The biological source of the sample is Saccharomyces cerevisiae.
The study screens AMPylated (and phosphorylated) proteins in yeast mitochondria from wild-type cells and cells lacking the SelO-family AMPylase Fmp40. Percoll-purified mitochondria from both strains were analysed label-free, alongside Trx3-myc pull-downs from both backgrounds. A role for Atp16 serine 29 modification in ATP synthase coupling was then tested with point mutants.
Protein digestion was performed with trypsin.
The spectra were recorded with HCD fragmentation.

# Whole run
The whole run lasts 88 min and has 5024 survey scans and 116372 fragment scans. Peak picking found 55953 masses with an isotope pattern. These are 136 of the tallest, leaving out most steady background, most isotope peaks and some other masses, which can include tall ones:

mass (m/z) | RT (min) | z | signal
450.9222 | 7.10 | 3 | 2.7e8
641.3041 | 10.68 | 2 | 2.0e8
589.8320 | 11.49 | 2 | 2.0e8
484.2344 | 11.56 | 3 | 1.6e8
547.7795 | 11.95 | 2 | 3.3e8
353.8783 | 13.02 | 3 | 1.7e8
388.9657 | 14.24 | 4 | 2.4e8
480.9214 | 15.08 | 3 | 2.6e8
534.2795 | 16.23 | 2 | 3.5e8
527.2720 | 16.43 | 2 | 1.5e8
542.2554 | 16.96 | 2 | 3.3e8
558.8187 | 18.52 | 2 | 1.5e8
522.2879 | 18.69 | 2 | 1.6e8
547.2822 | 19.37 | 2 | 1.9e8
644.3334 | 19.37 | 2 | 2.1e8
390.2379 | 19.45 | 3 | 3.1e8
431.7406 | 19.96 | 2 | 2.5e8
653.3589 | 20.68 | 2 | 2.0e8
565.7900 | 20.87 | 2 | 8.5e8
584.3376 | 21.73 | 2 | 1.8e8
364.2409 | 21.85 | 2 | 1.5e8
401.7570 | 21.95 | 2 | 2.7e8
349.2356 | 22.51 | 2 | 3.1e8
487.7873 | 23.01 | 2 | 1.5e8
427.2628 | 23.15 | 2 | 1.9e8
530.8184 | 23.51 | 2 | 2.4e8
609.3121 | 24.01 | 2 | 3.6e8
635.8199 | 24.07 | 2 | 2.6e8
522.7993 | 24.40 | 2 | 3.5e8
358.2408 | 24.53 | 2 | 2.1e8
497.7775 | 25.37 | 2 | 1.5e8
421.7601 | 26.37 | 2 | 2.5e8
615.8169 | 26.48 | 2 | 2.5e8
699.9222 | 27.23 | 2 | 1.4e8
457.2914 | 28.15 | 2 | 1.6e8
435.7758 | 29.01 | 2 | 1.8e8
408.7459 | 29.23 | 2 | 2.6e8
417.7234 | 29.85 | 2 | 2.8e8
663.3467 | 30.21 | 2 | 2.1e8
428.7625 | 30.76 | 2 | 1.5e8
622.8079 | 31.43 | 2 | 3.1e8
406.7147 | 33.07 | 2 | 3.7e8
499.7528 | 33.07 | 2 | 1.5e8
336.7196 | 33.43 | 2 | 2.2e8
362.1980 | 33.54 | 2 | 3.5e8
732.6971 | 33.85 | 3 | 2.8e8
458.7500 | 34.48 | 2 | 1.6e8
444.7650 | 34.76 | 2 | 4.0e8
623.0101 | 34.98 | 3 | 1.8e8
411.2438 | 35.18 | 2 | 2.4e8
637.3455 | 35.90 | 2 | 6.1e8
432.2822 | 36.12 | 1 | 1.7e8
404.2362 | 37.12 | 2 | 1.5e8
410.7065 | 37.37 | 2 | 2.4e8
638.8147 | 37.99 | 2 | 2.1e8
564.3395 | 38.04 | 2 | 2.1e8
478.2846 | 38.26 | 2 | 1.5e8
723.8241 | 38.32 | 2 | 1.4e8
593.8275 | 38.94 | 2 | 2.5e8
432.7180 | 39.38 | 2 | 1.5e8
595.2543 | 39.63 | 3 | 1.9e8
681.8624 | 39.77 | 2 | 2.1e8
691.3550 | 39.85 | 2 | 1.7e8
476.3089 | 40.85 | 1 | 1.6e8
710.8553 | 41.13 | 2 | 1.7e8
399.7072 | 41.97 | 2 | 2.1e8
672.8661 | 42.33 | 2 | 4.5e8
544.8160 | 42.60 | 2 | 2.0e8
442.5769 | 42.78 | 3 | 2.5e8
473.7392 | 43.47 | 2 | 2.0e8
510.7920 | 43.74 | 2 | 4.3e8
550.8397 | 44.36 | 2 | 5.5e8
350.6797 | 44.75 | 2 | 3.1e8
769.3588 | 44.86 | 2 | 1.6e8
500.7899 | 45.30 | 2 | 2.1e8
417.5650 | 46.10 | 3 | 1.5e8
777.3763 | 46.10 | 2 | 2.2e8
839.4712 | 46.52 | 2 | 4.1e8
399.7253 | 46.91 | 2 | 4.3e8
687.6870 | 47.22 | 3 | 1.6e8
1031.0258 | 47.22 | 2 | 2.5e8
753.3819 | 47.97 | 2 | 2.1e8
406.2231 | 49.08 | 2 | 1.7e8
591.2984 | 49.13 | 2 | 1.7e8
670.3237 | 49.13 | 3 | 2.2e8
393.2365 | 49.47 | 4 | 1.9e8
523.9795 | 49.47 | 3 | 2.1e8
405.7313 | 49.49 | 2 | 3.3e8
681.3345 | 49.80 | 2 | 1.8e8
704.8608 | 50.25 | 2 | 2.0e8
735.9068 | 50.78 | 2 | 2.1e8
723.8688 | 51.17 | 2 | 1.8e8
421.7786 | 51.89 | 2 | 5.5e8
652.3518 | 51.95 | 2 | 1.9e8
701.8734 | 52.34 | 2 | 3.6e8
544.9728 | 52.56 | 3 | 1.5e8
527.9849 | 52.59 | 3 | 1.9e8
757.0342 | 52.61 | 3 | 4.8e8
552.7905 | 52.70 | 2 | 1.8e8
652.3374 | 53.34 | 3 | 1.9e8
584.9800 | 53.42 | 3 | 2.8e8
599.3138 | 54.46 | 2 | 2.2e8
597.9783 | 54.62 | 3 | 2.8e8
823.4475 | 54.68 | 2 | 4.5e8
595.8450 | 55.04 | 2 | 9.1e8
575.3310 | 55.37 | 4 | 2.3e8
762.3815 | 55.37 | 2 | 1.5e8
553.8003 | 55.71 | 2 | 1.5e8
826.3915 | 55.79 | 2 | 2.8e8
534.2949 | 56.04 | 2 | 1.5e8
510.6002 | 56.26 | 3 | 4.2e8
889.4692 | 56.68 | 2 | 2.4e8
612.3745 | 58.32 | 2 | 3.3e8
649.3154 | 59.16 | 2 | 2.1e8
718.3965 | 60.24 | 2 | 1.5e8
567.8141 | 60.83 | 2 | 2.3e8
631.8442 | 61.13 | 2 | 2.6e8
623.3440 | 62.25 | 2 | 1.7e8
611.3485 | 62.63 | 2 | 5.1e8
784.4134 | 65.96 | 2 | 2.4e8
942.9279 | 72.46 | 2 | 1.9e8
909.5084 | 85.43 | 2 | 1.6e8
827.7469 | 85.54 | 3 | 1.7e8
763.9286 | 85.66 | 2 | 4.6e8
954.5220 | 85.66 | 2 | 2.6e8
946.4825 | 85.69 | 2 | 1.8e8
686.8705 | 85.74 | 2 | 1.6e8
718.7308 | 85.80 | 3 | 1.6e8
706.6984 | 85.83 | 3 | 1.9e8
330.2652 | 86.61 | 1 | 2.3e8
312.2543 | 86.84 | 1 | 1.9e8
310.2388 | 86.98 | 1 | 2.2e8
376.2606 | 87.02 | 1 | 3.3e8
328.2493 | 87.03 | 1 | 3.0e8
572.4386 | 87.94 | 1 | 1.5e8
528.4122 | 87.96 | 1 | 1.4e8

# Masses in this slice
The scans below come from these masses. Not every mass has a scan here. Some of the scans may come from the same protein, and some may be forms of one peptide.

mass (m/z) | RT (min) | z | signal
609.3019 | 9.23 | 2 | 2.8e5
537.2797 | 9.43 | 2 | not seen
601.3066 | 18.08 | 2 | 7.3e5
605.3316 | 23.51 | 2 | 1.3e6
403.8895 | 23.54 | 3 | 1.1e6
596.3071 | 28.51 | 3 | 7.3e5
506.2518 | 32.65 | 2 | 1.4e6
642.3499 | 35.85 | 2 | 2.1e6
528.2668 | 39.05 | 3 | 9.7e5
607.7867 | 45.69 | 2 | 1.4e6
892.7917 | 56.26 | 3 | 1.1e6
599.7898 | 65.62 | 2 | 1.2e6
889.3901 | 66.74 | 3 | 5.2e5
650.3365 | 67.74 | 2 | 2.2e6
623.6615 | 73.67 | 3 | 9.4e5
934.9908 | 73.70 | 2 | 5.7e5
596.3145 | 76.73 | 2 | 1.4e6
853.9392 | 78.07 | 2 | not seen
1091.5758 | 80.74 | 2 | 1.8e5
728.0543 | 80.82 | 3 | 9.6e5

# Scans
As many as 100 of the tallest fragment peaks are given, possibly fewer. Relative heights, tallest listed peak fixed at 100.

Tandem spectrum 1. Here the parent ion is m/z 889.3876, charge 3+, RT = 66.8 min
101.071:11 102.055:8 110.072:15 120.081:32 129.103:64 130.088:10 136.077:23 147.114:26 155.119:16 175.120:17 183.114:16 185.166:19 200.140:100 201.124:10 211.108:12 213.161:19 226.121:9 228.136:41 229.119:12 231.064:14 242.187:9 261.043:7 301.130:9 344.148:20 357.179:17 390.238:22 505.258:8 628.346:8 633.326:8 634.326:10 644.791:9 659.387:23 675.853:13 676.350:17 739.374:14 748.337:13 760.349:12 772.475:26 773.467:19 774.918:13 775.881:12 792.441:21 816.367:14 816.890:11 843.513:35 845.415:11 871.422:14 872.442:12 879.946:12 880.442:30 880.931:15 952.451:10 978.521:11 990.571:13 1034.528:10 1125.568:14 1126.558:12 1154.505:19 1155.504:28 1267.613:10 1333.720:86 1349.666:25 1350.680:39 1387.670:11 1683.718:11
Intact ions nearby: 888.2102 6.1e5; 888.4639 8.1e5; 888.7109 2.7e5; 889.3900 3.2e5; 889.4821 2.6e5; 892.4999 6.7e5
Peak assignments: y1 +K at 147.11 | y4 +SGV at 390.24 | y6 +QD at 633.33 | y9 +GFD at 952.45 | y11 +SD at 1154.51 | y14^2+ +HDL at 760.35 | b2 +NL at 228.14 | b3 +E at 357.18 | y1-H2O at 129.10 | y1-NH3 at 130.09 | b2-NH3 at 211.11 | a2 at 200.14 | imm Q at 101.07 | imm E at 102.06 | imm H at 110.07 | imm F at 120.08 | imm Y at 136.08 | y6 13C at 634.33 | y11 13C at 1155.50
Interpretation: NLESFNDYYHDLSDGFDQDSGVK with an M+1 precursor
Est. probability: 85%
Also possible: none of these [15%]
From: Mitochondrial aspartate-glutamate transporter AGC1 (AGC1, Q12482)

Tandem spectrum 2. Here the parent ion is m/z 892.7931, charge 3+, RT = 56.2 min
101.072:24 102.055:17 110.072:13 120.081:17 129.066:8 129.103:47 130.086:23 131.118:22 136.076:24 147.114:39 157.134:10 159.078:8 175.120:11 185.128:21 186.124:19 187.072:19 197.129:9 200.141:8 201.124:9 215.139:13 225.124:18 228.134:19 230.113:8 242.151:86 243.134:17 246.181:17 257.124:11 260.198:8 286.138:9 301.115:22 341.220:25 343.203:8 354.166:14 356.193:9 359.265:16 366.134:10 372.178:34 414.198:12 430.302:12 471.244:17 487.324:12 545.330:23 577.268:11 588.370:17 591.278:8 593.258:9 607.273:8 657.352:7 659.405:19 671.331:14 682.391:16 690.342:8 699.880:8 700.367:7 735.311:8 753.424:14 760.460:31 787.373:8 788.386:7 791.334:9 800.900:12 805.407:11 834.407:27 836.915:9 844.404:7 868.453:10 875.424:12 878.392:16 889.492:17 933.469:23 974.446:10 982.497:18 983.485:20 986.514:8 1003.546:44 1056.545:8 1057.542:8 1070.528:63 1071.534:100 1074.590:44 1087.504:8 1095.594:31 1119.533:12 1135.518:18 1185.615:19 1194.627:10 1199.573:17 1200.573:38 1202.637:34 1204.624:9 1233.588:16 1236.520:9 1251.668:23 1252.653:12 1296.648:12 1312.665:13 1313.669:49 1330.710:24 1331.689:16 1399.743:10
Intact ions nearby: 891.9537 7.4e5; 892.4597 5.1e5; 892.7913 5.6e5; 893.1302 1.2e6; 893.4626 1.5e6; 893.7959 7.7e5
Peak assignments: y1 +K at 147.11 | y2 +V at 246.18 | y3 +I at 359.27 | y4 +Q at 487.32 | y5 +T at 588.37 | y6 +A at 659.41 | y7 +T at 760.46 | y8 +E at 889.49 | y9 +N at 1003.55 | y10 +A at 1074.59 | y11 +Q at 1202.64 | y12 +Q at 1330.71 | b2 +LQ at 242.15 | b3 +V at 341.22 | b6 +QSD at 671.33 | b7 +Y at 834.41 | b8 +V at 933.47 | b10 +GE at 1119.53 | b11 +N at 1233.59 | y1-H2O at 129.10 | y1-NH3 at 130.09 | y9-NH3 at 986.51 | y10-NH3 at 1057.54 | y11-NH3 at 1185.62 | y12-H2O at 1312.67 | y12-NH3 at 1313.67 | b2-NH3 at 225.12 | int VGE at 286.14 | int GEN at 301.12 | int QVQ at 356.19 | int GENI at 414.20 | imm Q at 101.07 | imm E at 102.06 | imm Y at 136.08
Interpretation: LQVQSDYVGENIQQANETATQIVK
Est. probability: 99%
From: Mitochondrial aspartate-glutamate transporter AGC1 (AGC1, Q12482)
Likely co-fragmented peptide: EIEVLEPSVYAQSYR (2+, m/z 891.95): y1 at 175.12 | b2 at 243.13 | b3 at 372.18 | b4 at 471.24 | y6 at 787.37 | y9 at 1070.53 | y10 at 1199.57

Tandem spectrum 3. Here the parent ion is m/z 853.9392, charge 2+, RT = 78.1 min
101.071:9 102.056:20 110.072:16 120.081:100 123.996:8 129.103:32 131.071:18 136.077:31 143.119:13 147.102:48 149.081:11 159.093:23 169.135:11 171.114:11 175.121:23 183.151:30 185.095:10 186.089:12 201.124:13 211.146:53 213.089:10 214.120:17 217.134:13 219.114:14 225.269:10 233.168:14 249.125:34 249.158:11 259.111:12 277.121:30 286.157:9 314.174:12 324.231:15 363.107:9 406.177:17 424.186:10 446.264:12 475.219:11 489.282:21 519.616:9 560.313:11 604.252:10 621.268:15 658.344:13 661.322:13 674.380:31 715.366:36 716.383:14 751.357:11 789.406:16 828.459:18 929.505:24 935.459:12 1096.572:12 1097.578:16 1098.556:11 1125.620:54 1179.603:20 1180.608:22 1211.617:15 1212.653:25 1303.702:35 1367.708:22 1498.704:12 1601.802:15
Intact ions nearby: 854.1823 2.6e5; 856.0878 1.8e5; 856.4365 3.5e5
Peak assignments: y4 at 446.26 | y6 +PD at 658.34 | y7 +G at 715.37 | y8 +L at 828.46 | y9 +T at 929.51 | y11 +PV at 1125.62 | y12 +S at 1212.65 | y15^2+ +FFA at 789.41 | b2 +EF at 277.12 | b3 +F at 424.19 | y1-H2O at 129.10 | b2-H2O at 259.11 | b3-H2O at 406.18 | a1 at 102.06 | a2 at 249.13 | imm F at 120.08
Interpretation: EFFASPVTLGPDGIEK
Est. probability: 99%
From: Malate dehydrogenase, mitochondrial (MDH1, P17505)

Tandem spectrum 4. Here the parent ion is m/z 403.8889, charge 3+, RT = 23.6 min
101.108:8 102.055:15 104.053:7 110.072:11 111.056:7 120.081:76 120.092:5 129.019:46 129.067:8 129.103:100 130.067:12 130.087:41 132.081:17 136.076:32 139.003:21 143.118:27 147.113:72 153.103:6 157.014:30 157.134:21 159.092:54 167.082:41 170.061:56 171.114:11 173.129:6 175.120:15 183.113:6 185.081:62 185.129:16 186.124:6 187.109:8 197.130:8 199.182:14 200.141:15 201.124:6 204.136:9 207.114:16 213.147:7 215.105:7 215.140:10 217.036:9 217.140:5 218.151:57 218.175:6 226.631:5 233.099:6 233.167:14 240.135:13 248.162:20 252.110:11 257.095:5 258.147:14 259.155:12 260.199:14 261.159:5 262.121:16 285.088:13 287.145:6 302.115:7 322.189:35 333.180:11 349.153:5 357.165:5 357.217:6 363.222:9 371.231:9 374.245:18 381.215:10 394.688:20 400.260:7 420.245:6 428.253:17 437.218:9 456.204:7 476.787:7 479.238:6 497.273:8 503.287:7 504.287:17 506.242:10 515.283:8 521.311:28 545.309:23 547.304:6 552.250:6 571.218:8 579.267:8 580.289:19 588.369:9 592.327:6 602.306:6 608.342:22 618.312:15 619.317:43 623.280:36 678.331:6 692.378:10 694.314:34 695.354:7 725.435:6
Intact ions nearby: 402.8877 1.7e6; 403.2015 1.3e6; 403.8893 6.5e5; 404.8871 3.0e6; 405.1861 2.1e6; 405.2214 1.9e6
Peak assignments: y1 +K at 147.11 | y2 +L at 260.20 | y3 +N at 374.25 | y4 +F at 521.31 | y4^2+ at 261.16 | y5 +S at 608.34 | b2 +KE at 258.15 | b3 +L at 371.23 | b4 +G at 428.25 | b5 +S at 515.28 | y1-H2O at 129.10 | y1-NH3 at 130.09 | y3-NH3 at 357.22 | y4-NH3 at 504.29 | b2-H2O at 240.14 | b5-H2O at 497.27 | a1 at 101.11 | a4 at 400.26 | int SFN at 349.15 | imm E at 102.06 | imm F at 120.08
Interpretation: KELGSSSFNLK
Est. probability: 99%
From: Mitochondrial aspartate-glutamate transporter AGC1 (AGC1, Q12482)

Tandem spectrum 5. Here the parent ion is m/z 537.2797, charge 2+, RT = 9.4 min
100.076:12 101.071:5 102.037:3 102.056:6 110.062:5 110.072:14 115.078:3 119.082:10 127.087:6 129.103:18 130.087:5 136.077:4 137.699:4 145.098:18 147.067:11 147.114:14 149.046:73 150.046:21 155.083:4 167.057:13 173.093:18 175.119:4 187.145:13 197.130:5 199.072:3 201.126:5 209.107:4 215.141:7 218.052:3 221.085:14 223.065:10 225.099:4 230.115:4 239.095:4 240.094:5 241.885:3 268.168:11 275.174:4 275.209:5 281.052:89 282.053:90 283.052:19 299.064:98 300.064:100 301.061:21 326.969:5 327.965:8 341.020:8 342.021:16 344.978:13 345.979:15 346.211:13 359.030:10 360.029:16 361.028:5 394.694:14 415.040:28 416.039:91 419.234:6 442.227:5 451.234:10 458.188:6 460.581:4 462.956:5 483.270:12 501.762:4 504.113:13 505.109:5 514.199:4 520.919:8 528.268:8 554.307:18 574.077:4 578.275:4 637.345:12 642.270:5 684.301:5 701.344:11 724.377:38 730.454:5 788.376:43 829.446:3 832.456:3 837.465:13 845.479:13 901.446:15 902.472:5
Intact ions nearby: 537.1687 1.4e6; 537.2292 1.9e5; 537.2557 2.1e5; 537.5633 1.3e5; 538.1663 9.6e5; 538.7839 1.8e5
Peak assignments: y1 +K at 147.11 | y3 +GA at 275.17 | y4 +A at 346.21 | y5 +H at 483.27 | y6 +A at 554.31 | y7 +M[Oxidation] at 701.34 | y8 +S at 788.38 | y8^2+ at 394.69 | y9^2+ +L at 451.23 | y10^2+ +T at 501.76 | b2 +AT at 173.09 | y1-H2O at 129.10 | y1-NH3 at 130.09 | y2-NH3 at 201.13 | y7-CH4SO at 637.35 | y8-CH4SO at 724.38 | y9-CH4SO at 837.47 | y9-CH4SO^2+ at 419.23 | y9-H2O^2+ at 442.23 | b2-H2O at 155.08 | b3-H2O at 268.17 | a2 at 145.10 | prec-H2O^2+ at 528.27 | imm H at 110.07
Interpretation: ATLSM[Oxidation]AHAGAK
Est. probability: 99%
From: Malate dehydrogenase, mitochondrial (MDH1, P17505)

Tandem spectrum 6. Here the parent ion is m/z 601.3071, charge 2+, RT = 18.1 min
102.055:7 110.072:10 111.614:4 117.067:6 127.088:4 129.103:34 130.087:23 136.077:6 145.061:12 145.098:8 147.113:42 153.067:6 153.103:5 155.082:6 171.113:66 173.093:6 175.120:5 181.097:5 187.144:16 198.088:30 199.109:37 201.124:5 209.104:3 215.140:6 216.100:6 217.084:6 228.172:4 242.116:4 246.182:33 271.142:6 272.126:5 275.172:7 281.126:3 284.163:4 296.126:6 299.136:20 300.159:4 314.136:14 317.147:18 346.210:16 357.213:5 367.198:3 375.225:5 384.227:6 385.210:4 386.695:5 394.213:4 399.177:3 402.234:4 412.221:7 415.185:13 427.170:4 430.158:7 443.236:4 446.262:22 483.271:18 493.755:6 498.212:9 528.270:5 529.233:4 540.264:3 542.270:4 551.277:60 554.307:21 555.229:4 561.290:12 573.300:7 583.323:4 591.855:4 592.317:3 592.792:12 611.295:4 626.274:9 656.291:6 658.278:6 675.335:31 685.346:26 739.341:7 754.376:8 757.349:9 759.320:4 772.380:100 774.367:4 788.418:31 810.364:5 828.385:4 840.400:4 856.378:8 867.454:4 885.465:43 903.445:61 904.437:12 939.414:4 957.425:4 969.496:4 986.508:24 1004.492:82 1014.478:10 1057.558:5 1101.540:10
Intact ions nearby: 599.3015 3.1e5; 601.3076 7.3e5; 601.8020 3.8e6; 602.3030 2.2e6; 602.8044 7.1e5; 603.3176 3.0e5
Against scan 5, this peptide measures about 128.05 Da heavier. Recurring here: scan 5's y1, y3, y4, y5 and y6.
Peak assignments: y1 +K at 147.11 | y3 +GA at 275.17 | y4 +A at 346.21 | y5 +H at 483.27 | y6 +A at 554.31 | y7 +M at 685.35 | y8 +S at 772.38 | y8^2+ at 386.70 | y9 +L at 885.47 | y9^2+ at 443.24 | y10 +T at 986.51 | y10^2+ at 493.76 | y11 +A at 1057.56 | b2 +GS at 145.06 | b3 +A at 216.10 | b4 +T at 317.15 | y1-H2O at 129.10 | y1-NH3 at 130.09 | y2-NH3 at 201.12 | y8-H2O at 754.38 | y9-H2O at 867.45 | b3-H2O at 198.09 | b4-H2O at 299.14 | b5-H2O at 412.22 | a2 at 117.07 | prec-NH3^2+ at 592.79 | imm H at 110.07
Interpretation: GSATLSMAHAGAK
Est. probability: 99%
From: Malate dehydrogenase, mitochondrial (MDH1, P17505)

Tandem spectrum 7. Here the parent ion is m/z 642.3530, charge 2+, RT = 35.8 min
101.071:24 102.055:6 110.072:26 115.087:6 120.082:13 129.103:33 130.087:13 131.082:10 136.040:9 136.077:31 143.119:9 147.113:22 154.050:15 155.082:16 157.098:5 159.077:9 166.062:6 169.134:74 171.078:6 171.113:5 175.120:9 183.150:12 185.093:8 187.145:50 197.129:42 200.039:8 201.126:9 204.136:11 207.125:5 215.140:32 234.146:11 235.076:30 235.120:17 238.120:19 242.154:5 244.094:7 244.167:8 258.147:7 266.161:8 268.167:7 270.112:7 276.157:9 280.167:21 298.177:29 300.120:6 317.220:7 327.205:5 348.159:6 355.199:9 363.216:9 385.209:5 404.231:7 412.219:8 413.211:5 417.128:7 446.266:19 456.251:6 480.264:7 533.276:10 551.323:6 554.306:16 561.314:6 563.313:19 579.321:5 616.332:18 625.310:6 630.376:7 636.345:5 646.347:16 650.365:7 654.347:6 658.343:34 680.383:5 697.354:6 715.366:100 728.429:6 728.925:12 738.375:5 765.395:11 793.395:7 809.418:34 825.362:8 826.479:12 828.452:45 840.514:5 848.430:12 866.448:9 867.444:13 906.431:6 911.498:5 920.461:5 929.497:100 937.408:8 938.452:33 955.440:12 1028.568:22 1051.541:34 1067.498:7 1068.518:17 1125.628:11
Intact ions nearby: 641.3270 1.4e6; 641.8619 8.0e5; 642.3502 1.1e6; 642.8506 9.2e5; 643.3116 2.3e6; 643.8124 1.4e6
Against scan 3, the neutral mass is about 423.17 Da lighter. The peaks in common include that scan's y4, y6, y7, y8, y9 and y11.
Peak assignments: y1 +K at 147.11 | y2 +E at 276.16 | y4 +GI at 446.27 | y6 +PD at 658.34 | y7 +G at 715.37 | y8 +L at 828.45 | y9 +T at 929.50 | y10 +V at 1028.57 | y11 +P at 1125.63 | y11^2+ at 563.31 | b2 +AS at 159.08 | b4 +PV at 355.20 | b5 +T at 456.25 | y1-H2O at 129.10 | y1-NH3 at 130.09 | y2-H2O at 258.15 | y7-H2O at 697.35 | y9-H2O at 911.50 | y11-H2O^2+ at 554.31 | b3-H2O at 238.12 | b6-H2O at 551.32 | a2 at 131.08 | a4 at 327.21 | int LGP at 268.17 | int GPD at 270.11 | int PVT-H2O at 280.17 | int PVT at 298.18 | int SPVT at 385.21 | imm E at 102.06
Interpretation: ASPVTLGPDGIEK
Est. probability: 90%
From: Malate dehydrogenase, mitochondrial (MDH1, P17505)

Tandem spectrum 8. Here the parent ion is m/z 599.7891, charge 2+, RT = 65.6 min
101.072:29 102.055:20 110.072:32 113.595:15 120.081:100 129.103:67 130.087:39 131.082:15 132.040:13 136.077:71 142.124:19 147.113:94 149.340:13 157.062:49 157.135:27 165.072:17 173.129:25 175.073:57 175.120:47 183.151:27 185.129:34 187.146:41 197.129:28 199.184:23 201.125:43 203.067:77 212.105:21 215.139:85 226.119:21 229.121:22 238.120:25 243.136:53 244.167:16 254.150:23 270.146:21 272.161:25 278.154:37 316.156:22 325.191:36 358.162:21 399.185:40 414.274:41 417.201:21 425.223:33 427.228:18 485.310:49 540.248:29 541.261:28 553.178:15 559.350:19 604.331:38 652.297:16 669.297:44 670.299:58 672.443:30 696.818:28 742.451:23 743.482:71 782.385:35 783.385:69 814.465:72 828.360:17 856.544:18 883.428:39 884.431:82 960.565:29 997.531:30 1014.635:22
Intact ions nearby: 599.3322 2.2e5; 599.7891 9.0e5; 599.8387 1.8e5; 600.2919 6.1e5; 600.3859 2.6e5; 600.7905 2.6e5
Peak assignments: y1 +K at 147.11 | y2 +M at 278.15 | y3 +F at 425.22 | y4 +D at 540.25 | y5 +E at 669.30 | y6 +I at 782.39 | y7 +T at 883.43 | b2 +SD at 203.07 | b3 +L at 316.16 | b4 +T at 417.20 | y1-H2O at 129.10 | y1-NH3 at 130.09 | b4-H2O at 399.19 | a2 at 175.07 | int IED at 358.16 | imm E at 102.06 | imm F at 120.08
Interpretation: SDLTIEDFMK
Est. probability: 99%
From: Mitochondrial aspartate-glutamate transporter AGC1 (AGC1, Q12482)
Likely co-fragmented peptide: LASAIAITLIGR (2+, m/z 599.88): y1 at 175.12 | b2 at 185.13 | b3 at 272.16 | y6 at 672.44 | y7 at 743.48 | y10 at 1014.64

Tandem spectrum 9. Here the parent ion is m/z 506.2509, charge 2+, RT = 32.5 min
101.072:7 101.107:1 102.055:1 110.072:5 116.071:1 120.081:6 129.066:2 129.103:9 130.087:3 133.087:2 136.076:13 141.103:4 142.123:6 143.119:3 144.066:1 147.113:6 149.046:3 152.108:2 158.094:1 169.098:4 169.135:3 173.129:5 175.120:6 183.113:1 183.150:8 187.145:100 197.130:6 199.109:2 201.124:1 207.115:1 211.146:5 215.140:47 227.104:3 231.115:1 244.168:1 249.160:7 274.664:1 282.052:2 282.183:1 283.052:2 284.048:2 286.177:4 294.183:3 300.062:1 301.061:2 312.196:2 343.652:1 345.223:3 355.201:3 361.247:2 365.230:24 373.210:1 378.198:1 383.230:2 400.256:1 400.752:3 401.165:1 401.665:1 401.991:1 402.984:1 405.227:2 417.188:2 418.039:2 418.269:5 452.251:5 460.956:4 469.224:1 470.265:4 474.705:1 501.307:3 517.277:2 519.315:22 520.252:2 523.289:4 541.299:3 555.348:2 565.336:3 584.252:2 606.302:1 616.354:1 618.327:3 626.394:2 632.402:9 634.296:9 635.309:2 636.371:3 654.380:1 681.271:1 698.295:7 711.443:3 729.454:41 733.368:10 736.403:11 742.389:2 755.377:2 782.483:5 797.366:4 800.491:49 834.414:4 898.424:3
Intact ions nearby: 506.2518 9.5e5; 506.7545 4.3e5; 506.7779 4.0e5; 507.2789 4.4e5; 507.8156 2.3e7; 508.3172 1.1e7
Peak assignments: y1 +R at 175.12 | y3 +FM[Oxidation] at 469.22 | y4 +D at 584.25 | y5 +N at 698.30 | y6 +V at 797.37 | b2 +LT at 215.14 | y1-NH3 at 158.09 | y3-CH4SO at 405.23 | y4-CH4SO at 520.25 | y5-CH4SO at 634.30 | y5-NH3 at 681.27 | y6-CH4SO at 733.37 | y7-CH4SO at 834.41 | b2-H2O at 197.13 | a2 at 187.15 | imm F at 120.08
Interpretation: LTVNDFM[Oxidation]R
Est. probability: 99%
From: Mitochondrial aspartate-glutamate transporter AGC1 (AGC1, Q12482)

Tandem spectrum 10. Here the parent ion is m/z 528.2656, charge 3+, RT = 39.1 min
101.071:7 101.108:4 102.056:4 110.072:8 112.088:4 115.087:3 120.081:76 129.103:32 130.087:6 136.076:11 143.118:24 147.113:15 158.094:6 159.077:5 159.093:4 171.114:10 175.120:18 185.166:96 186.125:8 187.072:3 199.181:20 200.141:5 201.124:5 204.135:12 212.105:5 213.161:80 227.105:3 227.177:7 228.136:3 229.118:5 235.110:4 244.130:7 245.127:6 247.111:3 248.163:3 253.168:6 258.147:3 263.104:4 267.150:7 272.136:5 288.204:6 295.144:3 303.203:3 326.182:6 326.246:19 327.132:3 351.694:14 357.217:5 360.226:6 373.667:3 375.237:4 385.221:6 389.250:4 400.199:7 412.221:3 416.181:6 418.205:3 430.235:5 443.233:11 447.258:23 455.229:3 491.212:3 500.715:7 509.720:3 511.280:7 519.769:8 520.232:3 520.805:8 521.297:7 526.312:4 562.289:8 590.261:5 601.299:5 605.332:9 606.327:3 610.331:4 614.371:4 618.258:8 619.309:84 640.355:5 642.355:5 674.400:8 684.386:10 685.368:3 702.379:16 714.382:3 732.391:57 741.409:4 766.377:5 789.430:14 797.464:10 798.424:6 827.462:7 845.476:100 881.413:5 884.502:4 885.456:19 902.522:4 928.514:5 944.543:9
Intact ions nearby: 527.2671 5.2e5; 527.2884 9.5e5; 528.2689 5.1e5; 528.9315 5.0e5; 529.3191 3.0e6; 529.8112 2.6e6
Peak assignments: y1 +K at 147.11 | y2 +T at 248.16 | y5 +NDK at 605.33 | y6 +P at 702.38 | y6^2+ at 351.69 | b2 +KD at 244.13 | b3 +L at 357.22 | b5 +FD at 619.31 | b6 +F at 766.38 | b7 +D at 881.41 | y1-H2O at 129.10 | y1-NH3 at 130.09 | y7-H2O^2+ at 400.20 | b2-NH3 at 227.11 | b5-H2O at 601.30 | a1 at 101.11 | int DPN at 327.13 | int PNDK at 455.23 | int DLFD at 491.21 | imm F at 120.08
Interpretation: KDLFDFDPNDKTK
Est. probability: 99%
From: Mitochondrial aspartate-glutamate transporter AGC1 (AGC1, Q12482)

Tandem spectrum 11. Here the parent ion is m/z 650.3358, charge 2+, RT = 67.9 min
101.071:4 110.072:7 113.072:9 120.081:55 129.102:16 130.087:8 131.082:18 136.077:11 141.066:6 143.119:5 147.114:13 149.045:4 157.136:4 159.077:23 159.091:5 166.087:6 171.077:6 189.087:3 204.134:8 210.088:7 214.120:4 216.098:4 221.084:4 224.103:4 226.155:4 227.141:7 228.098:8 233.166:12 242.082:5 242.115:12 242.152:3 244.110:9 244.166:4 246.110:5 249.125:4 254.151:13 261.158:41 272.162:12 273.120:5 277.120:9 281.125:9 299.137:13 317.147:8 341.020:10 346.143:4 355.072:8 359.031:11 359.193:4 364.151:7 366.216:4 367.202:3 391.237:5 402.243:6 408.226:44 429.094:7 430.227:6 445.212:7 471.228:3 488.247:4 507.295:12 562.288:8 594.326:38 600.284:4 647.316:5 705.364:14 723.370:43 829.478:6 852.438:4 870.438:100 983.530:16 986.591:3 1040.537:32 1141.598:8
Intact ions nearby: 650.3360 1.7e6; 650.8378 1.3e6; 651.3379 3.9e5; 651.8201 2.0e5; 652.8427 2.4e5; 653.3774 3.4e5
Peak assignments: y1 +K at 147.11 | y2 +G at 204.13 | y3 +G at 261.16 | y4 +F at 408.23 | y5 +V at 507.30 | y6 +S at 594.33 | y7 +E at 723.37 | y8 +F at 870.44 | y9 +L at 983.53 | y10 +G at 1040.54 | y11 +T at 1141.60 | b2 +AS at 159.08 | b4 +TG at 317.15 | b5 +L at 430.23 | y1-H2O at 129.10 | y1-NH3 at 130.09 | y7-H2O at 705.36 | y8-H2O at 852.44 | y11-H2O^2+ at 562.29 | b2-H2O at 141.07 | b3-H2O at 242.12 | b4-H2O at 299.14 | a2 at 131.08 | int ST-H2O at 171.08 | int ST at 189.09 | int STG-H2O at 228.10 | int STG at 246.11 | int FE-CO at 249.13 | int TGL-H2O at 254.15 | int TGL at 272.16 | int FE at 277.12 | int FES-H2O at 346.14 | int STGL at 359.19 | int FES at 364.15 | imm F at 120.08
Interpretation: ASTGLFESVFGGK
Est. probability: 99%
From: Mitochondrial aspartate-glutamate transporter AGC1 (AGC1, Q12482)

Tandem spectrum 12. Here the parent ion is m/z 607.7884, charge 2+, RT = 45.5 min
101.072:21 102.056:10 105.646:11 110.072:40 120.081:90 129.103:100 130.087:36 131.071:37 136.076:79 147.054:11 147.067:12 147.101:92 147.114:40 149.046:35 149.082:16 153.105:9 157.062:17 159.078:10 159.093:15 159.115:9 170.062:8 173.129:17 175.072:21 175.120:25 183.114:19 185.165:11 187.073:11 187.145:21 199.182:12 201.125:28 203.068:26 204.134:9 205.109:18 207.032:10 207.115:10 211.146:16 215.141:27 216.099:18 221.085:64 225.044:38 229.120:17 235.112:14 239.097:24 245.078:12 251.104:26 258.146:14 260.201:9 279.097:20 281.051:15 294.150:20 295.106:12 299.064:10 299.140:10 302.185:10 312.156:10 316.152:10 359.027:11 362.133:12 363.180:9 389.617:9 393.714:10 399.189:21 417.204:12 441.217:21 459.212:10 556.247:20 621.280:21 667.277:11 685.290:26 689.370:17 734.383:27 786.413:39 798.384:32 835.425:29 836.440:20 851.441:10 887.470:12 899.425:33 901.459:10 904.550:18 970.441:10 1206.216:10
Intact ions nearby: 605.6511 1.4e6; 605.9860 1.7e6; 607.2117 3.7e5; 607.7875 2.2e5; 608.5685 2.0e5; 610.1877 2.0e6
Relative to scan 8, this peptide measures about 16.00 Da heavier. The peaks in common include that scan's b2, b3, b4 and y1. Moved by the same mass: that scan's y2 to 294.15, y3 to 441.22, y4 to 556.25, y5 to 685.29, y6 to 798.38.
Peak assignments: y1 +K at 147.11 | y2 +M[Oxidation] at 294.15 | y3 +F at 441.22 | y4 +D at 556.25 | y5 +E at 685.29 | y6 +I at 798.38 | y7 +T at 899.43 | b2 +SD at 203.07 | b3 +L at 316.15 | b4 +T at 417.20 | y1-H2O at 129.10 | y1-NH3 at 130.09 | y5-H2O at 667.28 | y7-CH4SO at 835.43 | b4-H2O at 399.19 | a2 at 175.07 | int TIED at 459.21 | imm E at 102.06 | imm F at 120.08
Interpretation: SDLTIEDFM[Oxidation]K
Est. probability: 99%
From: Mitochondrial aspartate-glutamate transporter AGC1 (AGC1, Q12482)

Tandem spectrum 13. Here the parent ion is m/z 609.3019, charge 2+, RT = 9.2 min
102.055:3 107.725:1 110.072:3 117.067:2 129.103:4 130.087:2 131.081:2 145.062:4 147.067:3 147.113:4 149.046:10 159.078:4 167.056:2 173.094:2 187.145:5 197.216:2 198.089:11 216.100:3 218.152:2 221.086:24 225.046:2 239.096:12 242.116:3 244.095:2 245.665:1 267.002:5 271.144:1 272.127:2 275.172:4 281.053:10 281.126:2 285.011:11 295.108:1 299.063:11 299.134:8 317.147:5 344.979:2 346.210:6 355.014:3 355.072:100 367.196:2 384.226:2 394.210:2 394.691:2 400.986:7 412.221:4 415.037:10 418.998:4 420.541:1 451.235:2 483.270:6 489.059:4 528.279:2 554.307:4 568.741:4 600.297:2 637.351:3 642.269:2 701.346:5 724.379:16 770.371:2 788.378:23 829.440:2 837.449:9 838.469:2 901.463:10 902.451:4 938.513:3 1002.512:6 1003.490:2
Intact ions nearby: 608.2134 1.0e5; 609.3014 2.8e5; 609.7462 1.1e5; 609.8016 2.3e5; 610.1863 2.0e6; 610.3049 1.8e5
Against scan 6, this peptide measures about 15.99 Da heavier. Shared peaks include scan 6's b2, b3, b4, y1, y3, y4, y5 and y6. Shifted by that mass, divided by the ion's charge: that scan's y7 to 701.35, y8 to 788.38, y8^2+ to 394.69, y9 to 901.46, y9^2+ to 451.24.
Peak assignments: y1 +K at 147.11 | y2 +A at 218.15 | y3 +G at 275.17 | y4 +A at 346.21 | y5 +H at 483.27 | y6 +A at 554.31 | y7 +M[Oxidation] at 701.35 | y8 +S at 788.38 | y8^2+ at 394.69 | y9 +L at 901.46 | y9^2+ at 451.24 | y10 +T at 1002.51 | b2 +GS at 145.06 | b3 +A at 216.10 | b4 +T at 317.15 | y1-H2O at 129.10 | y1-NH3 at 130.09 | y8-CH4SO at 724.38 | y8-H2O at 770.37 | y10-CH4SO at 938.51 | y11-H2O^2+ at 528.28 | b3-H2O at 198.09 | b4-H2O at 299.13 | b5-H2O at 412.22 | a2 at 117.07 | prec-H2O^2+ at 600.30 | imm H at 110.07
Interpretation: GSATLSM[Oxidation]AHAGAK
Est. probability: 99%
From: Malate dehydrogenase, mitochondrial (MDH1, P17505)

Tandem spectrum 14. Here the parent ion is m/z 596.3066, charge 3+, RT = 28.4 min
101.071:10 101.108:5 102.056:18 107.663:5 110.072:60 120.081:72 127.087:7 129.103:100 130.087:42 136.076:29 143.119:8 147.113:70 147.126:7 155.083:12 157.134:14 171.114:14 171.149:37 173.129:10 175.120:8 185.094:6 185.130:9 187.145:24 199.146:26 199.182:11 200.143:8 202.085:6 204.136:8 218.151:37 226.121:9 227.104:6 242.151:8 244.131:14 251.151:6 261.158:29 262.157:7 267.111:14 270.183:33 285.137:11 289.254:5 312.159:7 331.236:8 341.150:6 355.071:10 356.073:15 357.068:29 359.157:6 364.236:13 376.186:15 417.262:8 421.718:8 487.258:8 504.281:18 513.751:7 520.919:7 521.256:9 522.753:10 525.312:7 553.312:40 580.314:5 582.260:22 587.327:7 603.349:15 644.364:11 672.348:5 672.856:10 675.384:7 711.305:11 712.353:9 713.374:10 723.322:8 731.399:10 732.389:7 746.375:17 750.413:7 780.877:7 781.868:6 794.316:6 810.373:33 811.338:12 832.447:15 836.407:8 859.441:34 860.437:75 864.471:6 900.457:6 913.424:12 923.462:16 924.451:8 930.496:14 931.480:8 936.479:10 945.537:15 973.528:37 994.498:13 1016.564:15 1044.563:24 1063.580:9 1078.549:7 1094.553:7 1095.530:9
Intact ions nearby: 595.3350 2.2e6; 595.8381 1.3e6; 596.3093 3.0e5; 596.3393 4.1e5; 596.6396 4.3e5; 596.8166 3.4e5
Peak assignments: y1 +K at 147.11 | y2 +N at 261.16 | y3 +D at 376.19 | y4 +K at 504.28 | y5 +V at 603.35 | y6 +F at 750.41 | y7 +N at 864.47 | y12^2+ at 712.35 | y13^2+ +H at 780.88 | y13^3+ at 520.92 | b3 +LLH at 364.24 | b5 +ES at 580.31 | b8 +IDD at 923.46 | y1-H2O at 129.10 | y1-NH3 at 130.09 | y2-NH3 at 244.13 | y3-NH3 at 359.16 | y4-NH3 at 487.26 | b6-H2O at 675.38 | a2 at 199.18 | imm K at 101.11 | imm E at 102.06 | imm H at 110.07 | imm F at 120.08 | y13^3+ 13C at 521.26
Interpretation: LLHESIDDNFVKDNK
Est. probability: 99%
From: Mitochondrial aspartate-glutamate transporter AGC1 (AGC1, Q12482)

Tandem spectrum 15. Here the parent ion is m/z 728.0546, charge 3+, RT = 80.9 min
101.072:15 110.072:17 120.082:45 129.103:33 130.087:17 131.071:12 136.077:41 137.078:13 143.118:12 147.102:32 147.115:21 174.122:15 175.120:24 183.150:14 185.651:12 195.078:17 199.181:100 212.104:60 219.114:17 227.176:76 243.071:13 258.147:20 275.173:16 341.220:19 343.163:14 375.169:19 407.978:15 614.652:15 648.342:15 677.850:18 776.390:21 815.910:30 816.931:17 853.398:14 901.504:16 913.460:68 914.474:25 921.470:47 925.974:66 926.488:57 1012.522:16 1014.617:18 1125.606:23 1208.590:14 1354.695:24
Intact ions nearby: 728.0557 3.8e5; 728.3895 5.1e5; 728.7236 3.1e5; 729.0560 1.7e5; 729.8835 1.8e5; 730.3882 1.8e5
Peak assignments: y1 +K at 147.12 | y2 +Q at 275.17 | y5 +MEL at 648.34 | y6 +Q at 776.39 | y7 +H at 913.46 | y8 +V at 1012.52 | y9 +L at 1125.61 | y11 +ND at 1354.70 | y11^2+ at 677.85 | y13^2+ +YL at 815.91 | y15^2+ +PN at 921.47 | y15^3+ at 614.65 | b2 +IL at 227.18 | b3 +N at 341.22 | y1-H2O at 129.10 | y1-NH3 at 130.09 | y2-NH3 at 258.15 | a2 at 199.18 | int NP at 212.10 | int LND at 343.16 | int PNY at 375.17 | imm Q at 101.07 | imm H at 110.07 | imm Y at 136.08
Interpretation: ILNPNYLNDLVHQMELQK
Est. probability: 99%
From: Mitochondrial aspartate-glutamate transporter AGC1 (AGC1, Q12482)

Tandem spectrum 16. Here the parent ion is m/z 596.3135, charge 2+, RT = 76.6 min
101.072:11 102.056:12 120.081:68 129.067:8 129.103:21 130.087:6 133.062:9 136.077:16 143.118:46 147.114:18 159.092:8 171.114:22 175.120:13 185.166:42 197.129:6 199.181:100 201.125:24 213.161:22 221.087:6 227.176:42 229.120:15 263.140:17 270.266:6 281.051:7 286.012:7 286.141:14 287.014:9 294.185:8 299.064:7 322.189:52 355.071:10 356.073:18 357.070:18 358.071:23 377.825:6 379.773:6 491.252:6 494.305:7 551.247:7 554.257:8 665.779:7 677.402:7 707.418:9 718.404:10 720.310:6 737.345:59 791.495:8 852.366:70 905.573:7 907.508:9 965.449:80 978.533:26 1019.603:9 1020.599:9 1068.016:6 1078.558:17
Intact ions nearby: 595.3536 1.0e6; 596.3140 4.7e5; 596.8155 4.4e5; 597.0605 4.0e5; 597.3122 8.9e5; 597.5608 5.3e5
Peak assignments: y1 +R at 175.12 | y2 +F at 322.19 | y5 +WND at 737.35 | y6 +D at 852.37 | y7 +L at 965.45 | b2 +LL at 227.18 | y5-NH3 at 720.31 | a2 at 199.18 | int LD-CO at 201.13 | int LD at 229.12 | imm F at 120.08 | imm W at 159.09
Interpretation: LLLDWNDFR
Est. probability: 99%
From: Mitochondrial aspartate-glutamate transporter AGC1 (AGC1, Q12482)

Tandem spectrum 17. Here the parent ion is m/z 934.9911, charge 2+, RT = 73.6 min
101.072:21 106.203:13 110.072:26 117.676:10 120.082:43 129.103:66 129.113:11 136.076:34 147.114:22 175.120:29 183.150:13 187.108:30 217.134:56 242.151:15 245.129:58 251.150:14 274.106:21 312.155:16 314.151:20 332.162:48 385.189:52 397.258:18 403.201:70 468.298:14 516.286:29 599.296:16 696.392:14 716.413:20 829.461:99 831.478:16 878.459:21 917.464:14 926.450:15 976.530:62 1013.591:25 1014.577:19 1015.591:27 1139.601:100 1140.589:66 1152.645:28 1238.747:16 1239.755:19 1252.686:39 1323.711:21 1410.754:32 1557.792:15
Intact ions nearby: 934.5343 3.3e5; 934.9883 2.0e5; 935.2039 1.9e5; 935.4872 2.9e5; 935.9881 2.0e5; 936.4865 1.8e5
Peak assignments: y1 +K at 147.11 | y3 +HL at 397.26 | y4 +A at 468.30 | y7 +PTY at 829.46 | y8 +F at 976.53 | y9 +Y at 1139.60 | y10 +I at 1252.69 | y11 +A at 1323.71 | y12 +S at 1410.75 | y13 +F at 1557.79 | b3 +DVP at 312.16 | y1-H2O at 129.10 | b6-H2O at 599.30 | a2 at 187.11 | int PFS-H2O at 314.15 | int PFS at 332.16 | int PFSA at 403.20 | int PFSAI at 516.29 | imm H at 110.07 | imm F at 120.08 | imm Y at 136.08
Interpretation: DVPFSAIYFPTYAHLK
Est. probability: 99%
From: Mitochondrial aspartate-glutamate transporter AGC1 (AGC1, Q12482)

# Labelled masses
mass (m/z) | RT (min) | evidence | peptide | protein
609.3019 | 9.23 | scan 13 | GSATLSM[Oxidation]AHAGAK | MDH1
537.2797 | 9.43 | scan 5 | ATLSM[Oxidation]AHAGAK | MDH1
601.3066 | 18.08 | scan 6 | GSATLSMAHAGAK | MDH1
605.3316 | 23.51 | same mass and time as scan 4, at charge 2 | KELGSSSFNLK | AGC1
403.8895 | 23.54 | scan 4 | KELGSSSFNLK | AGC1
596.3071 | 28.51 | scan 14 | LLHESIDDNFVKDNK | AGC1
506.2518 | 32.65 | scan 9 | LTVNDFM[Oxidation]R | AGC1
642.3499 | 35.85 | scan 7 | ASPVTLGPDGIEK | MDH1
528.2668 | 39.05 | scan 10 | KDLFDFDPNDKTK | AGC1
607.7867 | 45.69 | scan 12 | SDLTIEDFM[Oxidation]K | AGC1
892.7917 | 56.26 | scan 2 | LQVQSDYVGENIQQANETATQIVK | AGC1
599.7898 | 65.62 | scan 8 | SDLTIEDFMK | AGC1
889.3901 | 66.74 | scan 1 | NLESFNDYYHDLSDGFDQDSGVK with an M+1 precursor | AGC1
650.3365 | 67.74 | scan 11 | ASTGLFESVFGGK | AGC1
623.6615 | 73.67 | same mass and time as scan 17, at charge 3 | DVPFSAIYFPTYAHLK | AGC1
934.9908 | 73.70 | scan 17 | DVPFSAIYFPTYAHLK | AGC1
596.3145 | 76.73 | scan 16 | LLLDWNDFR | AGC1
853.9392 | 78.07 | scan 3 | EFFASPVTLGPDGIEK | MDH1
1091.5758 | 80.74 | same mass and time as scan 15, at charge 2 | ILNPNYLNDLVHQMELQK | AGC1
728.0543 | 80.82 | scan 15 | ILNPNYLNDLVHQMELQK | AGC1

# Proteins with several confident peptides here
- Scans 1, 2, 4, 8, 9, 10, 11, 12, 14, 15, 16 and 17: 11 peptides of Mitochondrial aspartate-glutamate transporter AGC1 (AGC1, Q12482). These scans cover residues 156-166, 200-223, 438-460, 465-477, 485-512, 605-612, 652-675 and 693-721 of its 902 residues.
- Scans 3, 5, 6, 7 and 13: 4 peptides of Malate dehydrogenase, mitochondrial (MDH1, P17505). These scans cover residues 239-251 and 283-298 of its 334 residues.